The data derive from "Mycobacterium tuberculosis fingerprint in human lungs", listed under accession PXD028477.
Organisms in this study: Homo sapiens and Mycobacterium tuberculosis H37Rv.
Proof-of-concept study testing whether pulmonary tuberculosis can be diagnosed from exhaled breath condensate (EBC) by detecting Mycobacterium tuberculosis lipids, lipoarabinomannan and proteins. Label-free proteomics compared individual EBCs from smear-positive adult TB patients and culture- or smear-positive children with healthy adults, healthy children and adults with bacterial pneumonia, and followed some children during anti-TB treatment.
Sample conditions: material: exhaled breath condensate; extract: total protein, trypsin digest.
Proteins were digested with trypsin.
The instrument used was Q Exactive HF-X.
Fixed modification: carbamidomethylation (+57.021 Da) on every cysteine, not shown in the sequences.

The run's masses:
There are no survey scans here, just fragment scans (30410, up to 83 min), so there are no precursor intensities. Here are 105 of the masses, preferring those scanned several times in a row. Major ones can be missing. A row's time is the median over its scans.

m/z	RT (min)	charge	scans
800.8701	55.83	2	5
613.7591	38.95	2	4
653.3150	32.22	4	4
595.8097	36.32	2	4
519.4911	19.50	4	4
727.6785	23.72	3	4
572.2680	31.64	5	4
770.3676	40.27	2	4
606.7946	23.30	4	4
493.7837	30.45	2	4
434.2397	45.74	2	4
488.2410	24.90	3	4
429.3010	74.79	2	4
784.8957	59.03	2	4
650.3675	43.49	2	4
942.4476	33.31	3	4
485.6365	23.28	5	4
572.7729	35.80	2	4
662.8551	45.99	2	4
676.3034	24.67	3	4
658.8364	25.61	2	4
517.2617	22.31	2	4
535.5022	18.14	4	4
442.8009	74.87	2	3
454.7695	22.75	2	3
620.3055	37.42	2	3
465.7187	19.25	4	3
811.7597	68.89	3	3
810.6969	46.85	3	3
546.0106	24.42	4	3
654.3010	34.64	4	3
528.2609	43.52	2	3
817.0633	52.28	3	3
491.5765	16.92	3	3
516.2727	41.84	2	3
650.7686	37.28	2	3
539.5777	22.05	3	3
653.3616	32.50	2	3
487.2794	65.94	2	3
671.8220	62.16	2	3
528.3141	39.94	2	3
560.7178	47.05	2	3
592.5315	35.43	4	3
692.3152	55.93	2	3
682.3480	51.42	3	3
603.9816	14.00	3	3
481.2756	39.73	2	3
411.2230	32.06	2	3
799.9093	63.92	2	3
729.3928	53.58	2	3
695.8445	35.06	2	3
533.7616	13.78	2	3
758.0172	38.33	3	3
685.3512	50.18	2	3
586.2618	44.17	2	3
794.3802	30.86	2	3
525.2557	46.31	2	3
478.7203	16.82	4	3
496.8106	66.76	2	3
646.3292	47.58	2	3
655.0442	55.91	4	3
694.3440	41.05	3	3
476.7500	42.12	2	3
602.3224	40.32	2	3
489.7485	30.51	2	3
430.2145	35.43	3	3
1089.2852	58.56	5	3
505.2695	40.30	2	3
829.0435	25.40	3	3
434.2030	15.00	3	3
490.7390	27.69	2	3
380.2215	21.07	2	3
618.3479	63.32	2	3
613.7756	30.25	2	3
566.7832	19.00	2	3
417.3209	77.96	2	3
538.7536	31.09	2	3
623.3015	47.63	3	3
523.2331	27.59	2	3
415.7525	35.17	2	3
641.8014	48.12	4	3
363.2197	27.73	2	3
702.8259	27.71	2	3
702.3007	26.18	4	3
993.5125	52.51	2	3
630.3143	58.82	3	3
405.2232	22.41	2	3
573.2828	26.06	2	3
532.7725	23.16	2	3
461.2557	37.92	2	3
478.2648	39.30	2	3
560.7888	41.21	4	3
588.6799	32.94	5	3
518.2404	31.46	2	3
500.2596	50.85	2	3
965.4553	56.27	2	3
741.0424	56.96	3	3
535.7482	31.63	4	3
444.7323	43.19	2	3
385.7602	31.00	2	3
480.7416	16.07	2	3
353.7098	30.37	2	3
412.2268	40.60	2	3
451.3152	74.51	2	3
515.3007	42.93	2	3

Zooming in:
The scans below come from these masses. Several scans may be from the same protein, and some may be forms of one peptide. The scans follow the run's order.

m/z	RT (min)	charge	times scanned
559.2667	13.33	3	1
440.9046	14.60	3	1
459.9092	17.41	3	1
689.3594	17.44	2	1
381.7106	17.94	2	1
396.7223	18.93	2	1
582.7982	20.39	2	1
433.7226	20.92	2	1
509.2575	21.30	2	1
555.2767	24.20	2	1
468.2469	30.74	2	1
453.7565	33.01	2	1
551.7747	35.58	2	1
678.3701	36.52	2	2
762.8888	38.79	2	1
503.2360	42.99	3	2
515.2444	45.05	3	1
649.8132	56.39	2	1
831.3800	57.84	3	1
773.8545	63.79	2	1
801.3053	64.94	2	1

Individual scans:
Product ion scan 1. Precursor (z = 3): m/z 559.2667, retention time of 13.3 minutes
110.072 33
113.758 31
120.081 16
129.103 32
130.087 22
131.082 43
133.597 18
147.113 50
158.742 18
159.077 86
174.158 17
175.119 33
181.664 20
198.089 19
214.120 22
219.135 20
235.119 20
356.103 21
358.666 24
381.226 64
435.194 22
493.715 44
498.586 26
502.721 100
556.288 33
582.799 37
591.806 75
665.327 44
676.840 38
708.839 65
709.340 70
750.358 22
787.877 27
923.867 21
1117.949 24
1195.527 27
Potential peptides:
#1 TGTSM[Oxidation]AANRPEYPHK (firm)
Source protein: Secreted protein (Rv2253, O53527)
Peak annotations: 147.11 [y1]; 381.23 [y3]; 556.29 [y9²⁺]; 591.81 [y10²⁺]; 665.33 [y11²⁺]; 708.84 [y12²⁺]; 787.88 [y14²⁺]; 159.08 [b2]; 129.10 [y1-H2O]; 130.09 [y1-NH3]; 582.80 [y10-H2O²⁺]; 676.84 [y12-CH4SO²⁺]; 750.36 [y13-H2O²⁺]; 131.08 [a2]; 235.12 [internal PH]; 110.07 [immonium H]; 709.34 [y12²⁺+i]

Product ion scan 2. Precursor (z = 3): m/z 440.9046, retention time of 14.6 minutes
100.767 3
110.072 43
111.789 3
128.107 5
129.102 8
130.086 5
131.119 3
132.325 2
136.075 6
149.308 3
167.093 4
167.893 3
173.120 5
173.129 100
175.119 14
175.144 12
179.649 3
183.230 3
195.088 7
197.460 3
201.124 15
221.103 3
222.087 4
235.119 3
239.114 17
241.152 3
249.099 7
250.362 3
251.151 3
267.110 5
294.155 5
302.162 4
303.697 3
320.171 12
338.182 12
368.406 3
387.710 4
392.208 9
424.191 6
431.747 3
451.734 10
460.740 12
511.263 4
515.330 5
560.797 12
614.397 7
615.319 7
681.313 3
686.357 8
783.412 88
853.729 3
Potential peptides:
#1 SLVTHPATTTHR (firm)
Source protein: O-succinylhomoserine sulfhydrylase (metZ, P9WGB5)
Peak annotations: 175.12 [y1]; 615.32 [y5]; 686.36 [y6]; 783.41 [y7]; 392.21 [y7²⁺]; 460.74 [y8²⁺]; 511.26 [y9²⁺]; 560.80 [y10²⁺]; 201.12 [b2]; 451.73 [y8-H2O²⁺]; 173.13 [a2]; 221.10 [internal TH-H2O]; 235.12 [internal HP]; 239.11 [internal TH]; 320.17 [internal VTH-H2O]; 338.18 [internal VTH]; 110.07 [immonium H]

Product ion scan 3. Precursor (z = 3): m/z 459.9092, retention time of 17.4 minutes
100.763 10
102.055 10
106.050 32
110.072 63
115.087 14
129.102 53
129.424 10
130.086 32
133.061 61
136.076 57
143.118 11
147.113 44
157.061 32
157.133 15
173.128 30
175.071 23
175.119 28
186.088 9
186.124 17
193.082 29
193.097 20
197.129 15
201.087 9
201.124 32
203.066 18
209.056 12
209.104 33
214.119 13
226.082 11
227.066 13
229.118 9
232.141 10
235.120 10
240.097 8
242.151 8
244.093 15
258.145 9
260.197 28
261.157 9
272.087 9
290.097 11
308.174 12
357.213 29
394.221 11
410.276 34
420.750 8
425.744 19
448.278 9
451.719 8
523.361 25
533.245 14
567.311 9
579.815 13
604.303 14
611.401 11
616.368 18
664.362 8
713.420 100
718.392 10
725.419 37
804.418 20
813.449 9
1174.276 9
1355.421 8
Potential peptides:
#1 DQNVAHPPASTIK (firm)
Source protein: D-alanyl-D-alanine carboxypeptidase DacB2 (dacB2, I6Y204)
Peak annotations: 147.11 [y1]; 260.20 [y2]; 448.28 [y4]; 616.37 [y6]; 713.42 [y7]; 357.21 [y7²⁺]; 425.74 [y8²⁺]; 244.09 [b2]; 129.10 [y1-H2O]; 130.09 [y1-NH3]; 226.08 [b2-H2O]; 227.07 [b2-NH3]; 308.17 [internal VAH]; 567.31 [internal PPASTI]; 110.07 [immonium H]

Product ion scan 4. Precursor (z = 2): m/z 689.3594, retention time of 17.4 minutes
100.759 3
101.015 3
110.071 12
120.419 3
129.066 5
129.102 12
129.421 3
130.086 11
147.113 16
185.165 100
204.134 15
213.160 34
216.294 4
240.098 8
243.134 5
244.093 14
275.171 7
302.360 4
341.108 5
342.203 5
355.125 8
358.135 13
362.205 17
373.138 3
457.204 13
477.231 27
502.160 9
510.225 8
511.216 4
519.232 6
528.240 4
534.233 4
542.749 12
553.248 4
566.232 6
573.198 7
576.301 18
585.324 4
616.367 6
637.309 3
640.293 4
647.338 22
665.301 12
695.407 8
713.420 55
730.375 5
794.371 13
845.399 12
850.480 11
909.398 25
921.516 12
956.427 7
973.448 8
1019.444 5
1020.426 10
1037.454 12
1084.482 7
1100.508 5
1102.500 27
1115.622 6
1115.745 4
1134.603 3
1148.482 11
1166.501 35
The same neutral mass as scan 3, in a different charge state and at about the same time. Shared peaks include scan 3's b2, y1, y6 and y7.
Potential peptides:
#1 DQNVAHPPASTIK (firm)
Source protein: D-alanyl-D-alanine carboxypeptidase DacB2 (dacB2, I6Y204)
Peak annotations: 147.11 [y1]; 616.37 [y6]; 713.42 [y7]; 850.48 [y8]; 921.52 [y9]; 244.09 [b2]; 358.14 [b3]; 457.20 [b4]; 528.24 [b5]; 665.30 [b6]; 129.10 [y1-H2O]; 130.09 [y1-NH3]; 695.41 [y7-H2O]; 341.11 [b3-NH3]; 511.22 [b5-NH3]; 1100.51 [b11-H2O]; 637.31 [a6]; 110.07 [immonium H]
Likely also present: VIEQDM[Oxidation]AVDSAGK, 2+, precursor 689.83. Ions: 204.13 [y2]; 213.16 [b2]; 275.17 [y3]; 342.20 [b3]; 362.21 [y4]; 477.23 [y5]; 576.30 [y6]; 647.34 [y7]; 794.37 [y8]; 909.40 [y9]; 1037.45 [y10]; 1166.50 [y11]

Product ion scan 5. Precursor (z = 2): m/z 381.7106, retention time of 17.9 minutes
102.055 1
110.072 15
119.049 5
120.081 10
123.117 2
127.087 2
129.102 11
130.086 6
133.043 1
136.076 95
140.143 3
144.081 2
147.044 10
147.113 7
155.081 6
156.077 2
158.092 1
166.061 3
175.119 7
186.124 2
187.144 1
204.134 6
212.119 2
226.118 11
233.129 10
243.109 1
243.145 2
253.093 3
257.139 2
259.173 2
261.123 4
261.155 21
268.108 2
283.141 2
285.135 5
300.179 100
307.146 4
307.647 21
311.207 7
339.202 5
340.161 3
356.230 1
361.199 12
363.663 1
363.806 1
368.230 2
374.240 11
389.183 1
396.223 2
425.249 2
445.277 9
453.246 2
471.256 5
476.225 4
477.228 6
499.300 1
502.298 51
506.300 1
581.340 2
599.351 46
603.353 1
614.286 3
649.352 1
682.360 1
Potential peptides:
#1 YPGAIGGK (firm)
Source protein: D-alanyl-D-alanine carboxypeptidase DacB2 (dacB2, I6Y204) (or a close relative)
Peak annotations: 147.11 [y1]; 204.13 [y2]; 261.16 [y3]; 374.24 [y4]; 445.28 [y5]; 502.30 [y6]; 599.35 [y7]; 300.18 [y7²⁺]; 261.12 [b2]; 389.18 [b4]; 129.10 [y1-H2O]; 130.09 [y1-NH3]; 186.12 [y2-H2O]; 243.15 [y3-H2O]; 356.23 [y4-H2O]; 233.13 [a2]; 127.09 [internal PG-CO]; 155.08 [internal PG]; 226.12 [internal PGA]; 339.20 [internal PGAI]; 396.22 [internal PGAIG]; 453.25 [internal PGAIGG]; 136.08 [immonium Y]

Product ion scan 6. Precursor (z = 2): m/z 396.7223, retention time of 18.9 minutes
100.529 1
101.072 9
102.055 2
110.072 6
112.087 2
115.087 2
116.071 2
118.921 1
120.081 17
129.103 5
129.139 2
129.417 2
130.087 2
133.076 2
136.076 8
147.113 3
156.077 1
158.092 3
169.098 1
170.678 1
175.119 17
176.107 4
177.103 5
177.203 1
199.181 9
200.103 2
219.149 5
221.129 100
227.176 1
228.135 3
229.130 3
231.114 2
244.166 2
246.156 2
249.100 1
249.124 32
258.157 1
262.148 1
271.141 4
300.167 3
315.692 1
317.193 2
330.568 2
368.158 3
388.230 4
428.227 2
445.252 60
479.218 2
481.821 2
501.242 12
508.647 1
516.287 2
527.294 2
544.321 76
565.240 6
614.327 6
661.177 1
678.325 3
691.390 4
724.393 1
Potential peptides:
#1 TFVGAAAR (firm)
Source protein: D-alanyl-D-alanine carboxypeptidase DacB2 (dacB2, I6Y204)
Peak annotations: 175.12 [y1]; 246.16 [y2]; 317.19 [y3]; 388.23 [y4]; 445.25 [y5]; 544.32 [y6]; 691.39 [y7]; 249.12 [b2]; 158.09 [y1-NH3]; 229.13 [y2-NH3]; 300.17 [y3-NH3]; 428.23 [y5-NH3]; 527.29 [y6-NH3]; 231.11 [b2-H2O]; 221.13 [a2]; 200.10 [internal GAA]; 228.14 [internal VGA]; 271.14 [internal GAAA]; 112.09 [immonium R-NH3]; 120.08 [immonium F]

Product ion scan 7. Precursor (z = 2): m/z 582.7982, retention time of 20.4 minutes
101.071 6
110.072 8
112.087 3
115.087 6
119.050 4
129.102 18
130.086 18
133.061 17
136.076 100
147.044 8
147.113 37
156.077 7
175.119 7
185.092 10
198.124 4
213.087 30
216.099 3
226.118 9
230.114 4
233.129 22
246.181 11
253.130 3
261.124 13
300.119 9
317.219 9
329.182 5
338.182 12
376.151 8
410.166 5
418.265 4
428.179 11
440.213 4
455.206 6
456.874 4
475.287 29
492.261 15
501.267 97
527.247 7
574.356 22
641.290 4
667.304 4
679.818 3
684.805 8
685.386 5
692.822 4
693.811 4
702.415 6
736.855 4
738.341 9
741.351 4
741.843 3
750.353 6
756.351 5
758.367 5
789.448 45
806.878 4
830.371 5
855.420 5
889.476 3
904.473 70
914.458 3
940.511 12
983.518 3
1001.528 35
Potential peptides:
#1 YPDSQVGTAVK (firm)
Source protein: Phosphate-binding protein PstS 3 (pstS3, P9WGT7)
Peak annotations: 147.11 [y1]; 246.18 [y2]; 317.22 [y3]; 418.27 [y4]; 475.29 [y5]; 574.36 [y6]; 702.42 [y7]; 789.45 [y8]; 904.47 [y9]; 1001.53 [y10]; 501.27 [y10²⁺]; 261.12 [b2]; 376.15 [b3]; 129.10 [y1-H2O]; 130.09 [y1-NH3]; 685.39 [y7-NH3]; 983.52 [y10-H2O]; 492.26 [y10-H2O²⁺]; 830.37 [b8-H2O]; 233.13 [a2]; 185.09 [internal PD-CO]; 213.09 [internal PD]; 216.10 [internal SQ]; 230.11 [internal GTA]; 300.12 [internal PDS]; 329.18 [internal VGTA]; 428.18 [internal PDSQ]; 527.25 [internal PDSQV]; 101.07 [immonium Q]; 136.08 [immonium Y]

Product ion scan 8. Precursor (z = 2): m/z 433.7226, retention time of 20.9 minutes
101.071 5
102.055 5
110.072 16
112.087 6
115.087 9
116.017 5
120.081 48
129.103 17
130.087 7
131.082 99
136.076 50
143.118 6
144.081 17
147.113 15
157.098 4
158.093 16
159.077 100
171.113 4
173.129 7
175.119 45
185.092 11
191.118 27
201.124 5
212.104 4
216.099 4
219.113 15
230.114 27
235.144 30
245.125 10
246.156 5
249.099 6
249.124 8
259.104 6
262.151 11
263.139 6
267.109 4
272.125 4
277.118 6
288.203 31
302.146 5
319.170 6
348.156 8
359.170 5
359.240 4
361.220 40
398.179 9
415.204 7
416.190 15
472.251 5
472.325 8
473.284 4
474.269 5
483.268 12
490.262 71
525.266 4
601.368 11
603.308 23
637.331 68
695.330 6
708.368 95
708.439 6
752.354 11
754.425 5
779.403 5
Potential peptides:
#1 SAAFEVSR (firm)
Source protein: Conserved protein (Rv2956, I6Y242)
Peak annotations: 175.12 [y1]; 262.15 [y2]; 361.22 [y3]; 490.26 [y4]; 637.33 [y5]; 319.17 [y5²⁺]; 708.37 [y6]; 779.40 [y7]; 159.08 [b2]; 230.11 [b3]; 158.09 [y1-NH3]; 245.13 [y2-NH3]; 472.25 [y4-H2O]; 212.10 [b3-H2O]; 359.17 [b4-H2O]; 131.08 [a2]; 191.12 [internal AF-CO]; 219.11 [internal AF]; 249.12 [internal FE-CO]; 277.12 [internal FE]; 348.16 [internal AFE]; 102.06 [immonium E]; 112.09 [immonium R-NH3]; 120.08 [immonium F]

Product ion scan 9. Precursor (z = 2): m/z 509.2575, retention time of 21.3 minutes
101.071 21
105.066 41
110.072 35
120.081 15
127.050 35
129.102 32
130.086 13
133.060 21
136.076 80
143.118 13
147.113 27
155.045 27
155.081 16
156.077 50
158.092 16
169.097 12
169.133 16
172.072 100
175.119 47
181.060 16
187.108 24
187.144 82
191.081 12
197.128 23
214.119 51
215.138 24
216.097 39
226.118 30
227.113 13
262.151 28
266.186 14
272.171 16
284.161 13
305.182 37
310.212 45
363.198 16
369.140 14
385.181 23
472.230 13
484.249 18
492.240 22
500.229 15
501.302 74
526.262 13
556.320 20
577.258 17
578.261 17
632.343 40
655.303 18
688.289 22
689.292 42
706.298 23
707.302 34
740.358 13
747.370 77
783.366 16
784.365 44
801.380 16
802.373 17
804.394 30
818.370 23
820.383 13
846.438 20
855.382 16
Potential peptides:
#1 GNVDMPVSAK (firm)
Source protein: Secreted protein (Rv2253, O53527)
Peak annotations: 147.11 [y1]; 305.18 [y3]; 501.30 [y5]; 632.34 [y6]; 747.37 [y7]; 846.44 [y8]; 172.07 [b2]; 129.10 [y1-H2O]; 130.09 [y1-NH3]; 472.23 [y9-NH3²⁺]; 155.05 [b2-NH3]; 369.14 [b4-NH3]; 284.16 [internal PVS]

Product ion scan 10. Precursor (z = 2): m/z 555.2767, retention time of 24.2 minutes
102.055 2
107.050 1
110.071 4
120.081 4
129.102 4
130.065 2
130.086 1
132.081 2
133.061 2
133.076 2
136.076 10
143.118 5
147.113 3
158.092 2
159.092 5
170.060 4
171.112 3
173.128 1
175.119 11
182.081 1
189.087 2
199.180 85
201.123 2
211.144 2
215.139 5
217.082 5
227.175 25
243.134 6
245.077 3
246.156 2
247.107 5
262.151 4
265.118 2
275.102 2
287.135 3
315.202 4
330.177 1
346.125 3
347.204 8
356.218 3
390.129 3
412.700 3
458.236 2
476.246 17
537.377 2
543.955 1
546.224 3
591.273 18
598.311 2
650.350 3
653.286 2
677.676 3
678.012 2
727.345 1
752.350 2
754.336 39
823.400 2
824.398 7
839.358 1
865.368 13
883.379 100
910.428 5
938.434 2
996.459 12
Potential peptides:
#1 LIEYDETAR (firm)
Source protein: Chaperonin GroEL 1 (groEL1, P9WPE9)
Peak annotations: 175.12 [y1]; 246.16 [y2]; 347.20 [y3]; 476.25 [y4]; 591.27 [y5]; 754.34 [y6]; 883.38 [y7]; 996.46 [y8]; 227.18 [b2]; 356.22 [b3]; 158.09 [y1-NH3]; 330.18 [y3-NH3]; 458.24 [y4-H2O]; 287.14 [y5-H2O²⁺]; 865.37 [y7-H2O]; 199.18 [a2]; 215.14 [internal IE-CO]; 217.08 [internal DE-CO]; 243.13 [internal IE]; 245.08 [internal DE]; 346.13 [internal DET]; 102.06 [immonium E]; 136.08 [immonium Y]

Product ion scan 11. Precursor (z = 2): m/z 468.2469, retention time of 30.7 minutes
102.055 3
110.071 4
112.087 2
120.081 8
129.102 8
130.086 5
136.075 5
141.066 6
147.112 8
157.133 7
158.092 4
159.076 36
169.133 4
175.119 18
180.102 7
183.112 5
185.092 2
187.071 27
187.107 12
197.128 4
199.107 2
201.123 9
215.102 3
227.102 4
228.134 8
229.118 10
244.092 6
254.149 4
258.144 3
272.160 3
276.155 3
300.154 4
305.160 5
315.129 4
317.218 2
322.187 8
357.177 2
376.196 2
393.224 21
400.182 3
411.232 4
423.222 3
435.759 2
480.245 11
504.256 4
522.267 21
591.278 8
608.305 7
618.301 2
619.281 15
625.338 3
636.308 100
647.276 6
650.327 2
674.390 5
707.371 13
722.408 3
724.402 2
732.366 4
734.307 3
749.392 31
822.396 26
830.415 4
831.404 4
Potential peptides:
#1 IDVQGFEK (firm)
Source protein: a variant or close relative of Conserved protein (Rv2956, I6Y242)
Peak annotations: 147.11 [y1]; 276.16 [y2]; 423.22 [y3]; 480.25 [y4]; 608.31 [y5]; 707.37 [y6]; 822.40 [y7]; 229.12 [b2]; 129.10 [y1-H2O]; 130.09 [y1-NH3]; 258.14 [y2-H2O]; 591.28 [y5-NH3]; 201.12 [a2]; 400.18 [internal DVQG]; 102.06 [immonium E]; 120.08 [immonium F]

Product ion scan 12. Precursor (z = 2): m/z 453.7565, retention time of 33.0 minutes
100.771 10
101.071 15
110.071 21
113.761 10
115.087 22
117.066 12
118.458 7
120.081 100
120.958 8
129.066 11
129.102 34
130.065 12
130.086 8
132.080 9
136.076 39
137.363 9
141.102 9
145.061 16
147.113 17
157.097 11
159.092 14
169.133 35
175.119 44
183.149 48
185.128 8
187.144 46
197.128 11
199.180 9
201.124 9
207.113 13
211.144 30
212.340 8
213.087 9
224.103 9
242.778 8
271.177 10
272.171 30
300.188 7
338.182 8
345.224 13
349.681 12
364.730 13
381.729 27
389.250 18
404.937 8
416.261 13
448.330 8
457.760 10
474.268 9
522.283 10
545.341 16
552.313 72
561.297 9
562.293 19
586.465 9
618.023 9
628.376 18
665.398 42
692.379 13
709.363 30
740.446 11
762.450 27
Potential peptides:
#1 GSPLYTLR (good)
Source protein: Uncharacterized protein Rv2633c (Rv2633c, P9WL59)
Peak annotations: 175.12 [y1]; 389.25 [y3]; 552.31 [y4]; 665.40 [y5]; 762.45 [y6]; 381.73 [y6²⁺]; 145.06 [b2]; 271.18 [y2-NH3]; 224.10 [b3-H2O]; 117.07 [a2]; 136.08 [immonium Y]

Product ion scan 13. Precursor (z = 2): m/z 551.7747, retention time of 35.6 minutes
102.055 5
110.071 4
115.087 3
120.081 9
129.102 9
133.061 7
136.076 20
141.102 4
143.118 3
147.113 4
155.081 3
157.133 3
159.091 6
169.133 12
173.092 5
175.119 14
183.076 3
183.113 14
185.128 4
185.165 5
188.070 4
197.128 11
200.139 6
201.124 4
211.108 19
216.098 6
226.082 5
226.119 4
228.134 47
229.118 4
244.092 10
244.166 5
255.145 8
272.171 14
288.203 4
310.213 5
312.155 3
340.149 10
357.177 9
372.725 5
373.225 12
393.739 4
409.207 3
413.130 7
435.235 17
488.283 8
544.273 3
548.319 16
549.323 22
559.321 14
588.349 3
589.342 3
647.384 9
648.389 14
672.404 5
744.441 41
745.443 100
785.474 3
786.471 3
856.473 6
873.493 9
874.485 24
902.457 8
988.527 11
Potential peptides:
#1 EADDLAAELR (good)
Source protein: Transcription-repair-coupling factor (mfd, P9WMQ5)
Peak annotations: 175.12 [y1]; 288.20 [y2]; 488.28 [y4]; 559.32 [y5]; 672.40 [y6]; 902.46 [y8]; 183.08 [b2-H2O]; 413.13 [b4-H2O]; 102.06 [a1]; 173.09 [a2]
Likely also present: LNEPVIYPR, 2+, precursor 550.81. Ions: 228.13 [b2]; 272.17 [y2]; 357.18 [b3]; 435.24 [y3]; 548.32 [y4]; 647.38 [y5]; 744.44 [y6]

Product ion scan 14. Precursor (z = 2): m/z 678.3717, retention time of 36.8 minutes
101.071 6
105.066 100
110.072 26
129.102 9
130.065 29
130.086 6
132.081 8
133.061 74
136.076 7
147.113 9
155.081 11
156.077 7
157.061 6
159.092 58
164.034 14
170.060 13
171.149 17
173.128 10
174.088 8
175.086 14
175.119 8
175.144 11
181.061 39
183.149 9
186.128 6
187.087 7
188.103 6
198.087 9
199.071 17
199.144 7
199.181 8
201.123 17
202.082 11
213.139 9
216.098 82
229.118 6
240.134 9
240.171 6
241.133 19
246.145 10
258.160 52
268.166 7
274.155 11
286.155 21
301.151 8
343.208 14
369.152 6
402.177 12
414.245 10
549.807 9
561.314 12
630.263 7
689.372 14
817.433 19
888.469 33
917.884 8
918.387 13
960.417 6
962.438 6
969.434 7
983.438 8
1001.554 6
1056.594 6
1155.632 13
Potential peptides:
#1 VTGPIAQQFAPAR (good)
Source protein: Carboxylesterase/lipase Culp6 (cut6, O53581)
Peak annotations: 175.12 [y1]; 343.21 [y3]; 414.25 [y4]; 561.31 [y5]; 689.37 [y6]; 817.43 [y7]; 888.47 [y8]; 1001.55 [y9]; 549.81 [y10²⁺]; 1155.63 [y11]; 201.12 [b2]; 240.13 [b3-H2O]; 173.13 [a2]; 101.07 [immonium Q]

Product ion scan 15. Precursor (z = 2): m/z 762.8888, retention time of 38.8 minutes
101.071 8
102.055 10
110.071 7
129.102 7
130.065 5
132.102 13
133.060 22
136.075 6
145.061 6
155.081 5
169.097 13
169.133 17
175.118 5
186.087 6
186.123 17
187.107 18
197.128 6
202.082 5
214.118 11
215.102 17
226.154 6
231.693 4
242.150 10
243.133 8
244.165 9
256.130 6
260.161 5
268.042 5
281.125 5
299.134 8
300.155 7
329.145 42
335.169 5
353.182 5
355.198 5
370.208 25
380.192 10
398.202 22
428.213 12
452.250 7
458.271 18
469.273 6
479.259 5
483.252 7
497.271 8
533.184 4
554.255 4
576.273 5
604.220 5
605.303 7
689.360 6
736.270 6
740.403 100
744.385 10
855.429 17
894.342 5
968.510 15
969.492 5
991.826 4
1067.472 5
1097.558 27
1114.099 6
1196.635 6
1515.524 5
Potential peptides:
#1 DVNVELDPGQPVSR (firm)
Source protein: Heat shock protein Hsp (Heat-stress-induced ribosome-binding protein A) (hsp, O53673)
Peak annotations: 175.12 [y1]; 458.27 [y4]; 740.40 [y7]; 855.43 [y8]; 968.51 [y9]; 1097.56 [y10]; 215.10 [b2]; 329.15 [b3]; 428.21 [b4]; 187.11 [a2]; 380.19 [internal PGQP]; 479.26 [internal PGQPV]; 101.07 [immonium Q]; 102.06 [immonium E]

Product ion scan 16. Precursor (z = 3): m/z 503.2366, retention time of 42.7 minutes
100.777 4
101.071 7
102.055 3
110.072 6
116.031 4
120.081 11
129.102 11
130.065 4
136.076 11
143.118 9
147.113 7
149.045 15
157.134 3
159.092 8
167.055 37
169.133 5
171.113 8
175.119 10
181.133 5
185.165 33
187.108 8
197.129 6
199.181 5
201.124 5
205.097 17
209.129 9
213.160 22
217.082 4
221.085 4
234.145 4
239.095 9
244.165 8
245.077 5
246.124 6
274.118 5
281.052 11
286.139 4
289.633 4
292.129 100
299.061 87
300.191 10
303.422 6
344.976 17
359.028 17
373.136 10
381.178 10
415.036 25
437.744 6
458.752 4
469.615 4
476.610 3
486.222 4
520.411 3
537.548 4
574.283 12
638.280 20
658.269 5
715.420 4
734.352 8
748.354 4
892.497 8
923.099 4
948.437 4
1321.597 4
Potential peptides:
#1 DEQIGDLVGEAM[Oxidation]SK (good)
Source protein: Chaperonin GroEL 1 (groEL1, P9WPE9)
Peak annotations: 147.11 [y1]; 234.15 [y2]; 381.18 [y3]; 638.28 [y6]; 245.08 [b2]; 373.14 [b3]; 486.22 [b4]; 658.27 [b6]; 129.10 [y1-H2O]; 574.28 [y6-CH4SO]; 948.44 [y9-NH3]; 217.08 [a2]; 101.07 [immonium Q]; 102.06 [immonium E]

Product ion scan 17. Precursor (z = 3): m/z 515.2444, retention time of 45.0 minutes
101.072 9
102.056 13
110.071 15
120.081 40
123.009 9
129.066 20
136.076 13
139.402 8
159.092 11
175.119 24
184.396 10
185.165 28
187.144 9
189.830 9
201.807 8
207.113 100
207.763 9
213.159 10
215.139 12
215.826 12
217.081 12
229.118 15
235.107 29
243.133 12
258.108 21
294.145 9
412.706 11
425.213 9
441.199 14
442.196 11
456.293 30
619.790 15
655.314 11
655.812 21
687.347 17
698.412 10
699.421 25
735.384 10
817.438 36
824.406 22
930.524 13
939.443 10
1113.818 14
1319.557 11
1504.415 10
Potential peptides:
#1 SFAGELDHYVYSR (firm)
Source protein: O-succinylhomoserine sulfhydrylase (metZ, P9WGB5)
Peak annotations: 175.12 [y1]; 425.21 [y3]; 687.35 [y5]; 824.41 [y6]; 412.71 [y6²⁺]; 939.44 [y7]; 619.79 [y10²⁺]; 655.31 [y11²⁺]; 235.11 [b2]; 207.11 [a2]; 101.07 [internal AG-CO]; 129.07 [internal AG]; 215.14 [internal EL-CO]; 229.12 [internal LD]; 243.13 [internal EL]; 258.11 [internal AGE]; 102.06 [immonium E]; 110.07 [immonium H]; 120.08 [immonium F]; 136.08 [immonium Y]

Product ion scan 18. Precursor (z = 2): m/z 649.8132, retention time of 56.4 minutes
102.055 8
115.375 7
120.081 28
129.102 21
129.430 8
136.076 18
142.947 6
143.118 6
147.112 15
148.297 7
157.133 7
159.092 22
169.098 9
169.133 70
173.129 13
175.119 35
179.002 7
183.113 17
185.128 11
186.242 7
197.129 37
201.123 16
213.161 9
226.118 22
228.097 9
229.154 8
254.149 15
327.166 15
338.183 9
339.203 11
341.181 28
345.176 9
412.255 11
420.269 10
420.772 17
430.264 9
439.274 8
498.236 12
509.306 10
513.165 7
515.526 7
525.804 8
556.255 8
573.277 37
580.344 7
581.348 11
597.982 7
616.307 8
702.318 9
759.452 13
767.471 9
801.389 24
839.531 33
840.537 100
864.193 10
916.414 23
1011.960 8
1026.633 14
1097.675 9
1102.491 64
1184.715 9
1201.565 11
Potential peptides:
#1 PVWDVEPWDR (firm)
Source protein: Heat shock protein Hsp (Heat-stress-induced ribosome-binding protein A) (hsp, O53673)
Peak annotations: 175.12 [y1]; 573.28 [y4]; 702.32 [y5]; 801.39 [y6]; 916.41 [y7]; 1102.49 [y8]; 1201.57 [y9]; 197.13 [b2]; 498.24 [b4]; 556.26 [y4-NH3]; 169.13 [a2]; 102.06 [immonium E]; 159.09 [immonium W]

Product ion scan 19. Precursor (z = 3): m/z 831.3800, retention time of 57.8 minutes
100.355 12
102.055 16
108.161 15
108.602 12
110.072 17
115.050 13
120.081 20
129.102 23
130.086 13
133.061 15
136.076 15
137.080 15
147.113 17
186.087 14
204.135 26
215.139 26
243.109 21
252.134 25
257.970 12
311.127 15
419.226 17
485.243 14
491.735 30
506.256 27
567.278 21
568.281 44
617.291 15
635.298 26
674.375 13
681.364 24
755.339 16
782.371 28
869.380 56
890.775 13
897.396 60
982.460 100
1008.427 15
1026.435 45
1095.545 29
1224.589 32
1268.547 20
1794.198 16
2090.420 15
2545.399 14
Potential peptides: none found

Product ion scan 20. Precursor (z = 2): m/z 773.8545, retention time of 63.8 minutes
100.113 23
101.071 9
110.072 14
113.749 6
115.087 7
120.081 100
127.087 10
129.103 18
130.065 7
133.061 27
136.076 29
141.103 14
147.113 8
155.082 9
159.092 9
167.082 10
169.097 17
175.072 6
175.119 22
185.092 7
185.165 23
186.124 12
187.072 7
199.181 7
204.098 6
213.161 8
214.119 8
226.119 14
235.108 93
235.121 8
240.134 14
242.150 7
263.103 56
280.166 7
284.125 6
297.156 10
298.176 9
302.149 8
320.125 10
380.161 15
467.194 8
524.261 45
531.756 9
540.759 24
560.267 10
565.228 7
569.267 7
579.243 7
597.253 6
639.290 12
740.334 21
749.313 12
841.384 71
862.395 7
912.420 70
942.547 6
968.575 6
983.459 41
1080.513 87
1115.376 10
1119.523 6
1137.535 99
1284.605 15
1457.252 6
Potential peptides:
#1 DFFGPAATTDWYR (firm)
Source protein: Heat shock protein Hsp (Heat-stress-induced ribosome-binding protein A) (hsp, O53673)
Peak annotations: 175.12 [y1]; 524.26 [y3]; 639.29 [y4]; 740.33 [y5]; 841.38 [y6]; 912.42 [y7]; 983.46 [y8]; 1080.51 [y9]; 540.76 [y9²⁺]; 1137.54 [y10]; 569.27 [y10²⁺]; 1284.61 [y11]; 263.10 [b2]; 467.19 [b4]; 531.76 [y9-H2O²⁺]; 1119.52 [y10-H2O]; 560.27 [y10-H2O²⁺]; 235.11 [a2]; 127.09 [internal GP-CO]; 141.10 [internal PA-CO]; 155.08 [internal GP]; 169.10 [internal PA]; 226.12 [internal GPA]; 240.13 [internal PAA]; 297.16 [internal GPAA]; 302.15 [internal FGP]; 120.08 [immonium F]; 136.08 [immonium Y]; 159.09 [immonium W]

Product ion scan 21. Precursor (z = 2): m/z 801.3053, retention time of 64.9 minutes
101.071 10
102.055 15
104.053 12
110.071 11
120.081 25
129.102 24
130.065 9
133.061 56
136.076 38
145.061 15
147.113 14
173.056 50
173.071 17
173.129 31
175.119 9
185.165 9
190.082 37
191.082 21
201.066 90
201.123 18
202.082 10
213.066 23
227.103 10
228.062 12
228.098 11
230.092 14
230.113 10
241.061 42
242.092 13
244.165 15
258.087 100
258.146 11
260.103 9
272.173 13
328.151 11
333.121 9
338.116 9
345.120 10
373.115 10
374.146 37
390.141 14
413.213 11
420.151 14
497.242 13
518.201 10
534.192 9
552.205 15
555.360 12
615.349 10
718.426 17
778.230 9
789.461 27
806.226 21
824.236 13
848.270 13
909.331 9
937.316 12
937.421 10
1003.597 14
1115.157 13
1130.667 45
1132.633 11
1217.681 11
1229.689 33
Potential peptides: none found

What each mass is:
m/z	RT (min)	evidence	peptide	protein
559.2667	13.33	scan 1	TGTSM[Oxidation]AANRPEYPHK	Secreted protein (O53527)
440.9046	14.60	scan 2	SLVTHPATTTHR	metZ
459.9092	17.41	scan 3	DQNVAHPPASTIK	dacB2
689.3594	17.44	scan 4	DQNVAHPPASTIK	dacB2
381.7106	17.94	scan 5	YPGAIGGK	dacB2 (or a close relative)
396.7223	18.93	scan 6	TFVGAAAR	dacB2
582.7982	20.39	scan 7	YPDSQVGTAVK	pstS3
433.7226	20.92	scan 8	SAAFEVSR	Conserved protein (I6Y242)
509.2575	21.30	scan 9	GNVDMPVSAK	Secreted protein (O53527)
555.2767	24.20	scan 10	LIEYDETAR	groEL1
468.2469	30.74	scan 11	IDVQGFEK	a variant or close relative of Conserved protein (I6Y242)
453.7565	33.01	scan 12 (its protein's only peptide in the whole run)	GSPLYTLR	Rv2633c (rests on one peptide)
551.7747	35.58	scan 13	EADDLAAELR	mfd
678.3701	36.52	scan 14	VTGPIAQQFAPAR	cut6
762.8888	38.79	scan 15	DVNVELDPGQPVSR	hsp
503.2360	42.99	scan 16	DEQIGDLVGEAM[Oxidation]SK	groEL1
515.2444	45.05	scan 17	SFAGELDHYVYSR	metZ
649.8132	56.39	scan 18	PVWDVEPWDR	hsp
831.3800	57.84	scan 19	unknown	-
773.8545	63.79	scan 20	DFFGPAATTDWYR	hsp
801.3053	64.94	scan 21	unknown	-

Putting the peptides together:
- Scans 1 and 9: 2 peptides of Secreted protein (Rv2253, O53527). These scans cover residues 47-61 and 154-163 of its 167 residues.
- Scans 2 and 17: 2 peptides of O-succinylhomoserine sulfhydrylase (metZ, P9WGB5). These scans cover residues 57-69 and 357-368 of its 406 residues.
- Scans 3, 4, 5 and 6: 3 peptides of D-alanyl-D-alanine carboxypeptidase DacB2 (dacB2, I6Y204). These scans cover residues 60-72, 223-230 and 240-247 of its 291 residues. 1 of the peptides could also come from a close relative.
- Scans 8 and 11: 2 peptides of Conserved protein (Rv2956, I6Y242) or of its close relatives.
- Scans 10 and 16: 2 peptides of Chaperonin GroEL 1 (groEL1, P9WPE9). These scans cover residues 4-12 and 153-166 of its 539 residues.
- Scans 15, 18 and 20: 3 peptides of Heat shock protein Hsp (Heat-stress-induced ribosome-binding protein A) (hsp, O53673). These scans cover residues 10-19, 23-35 and 68-81 of its 159 residues.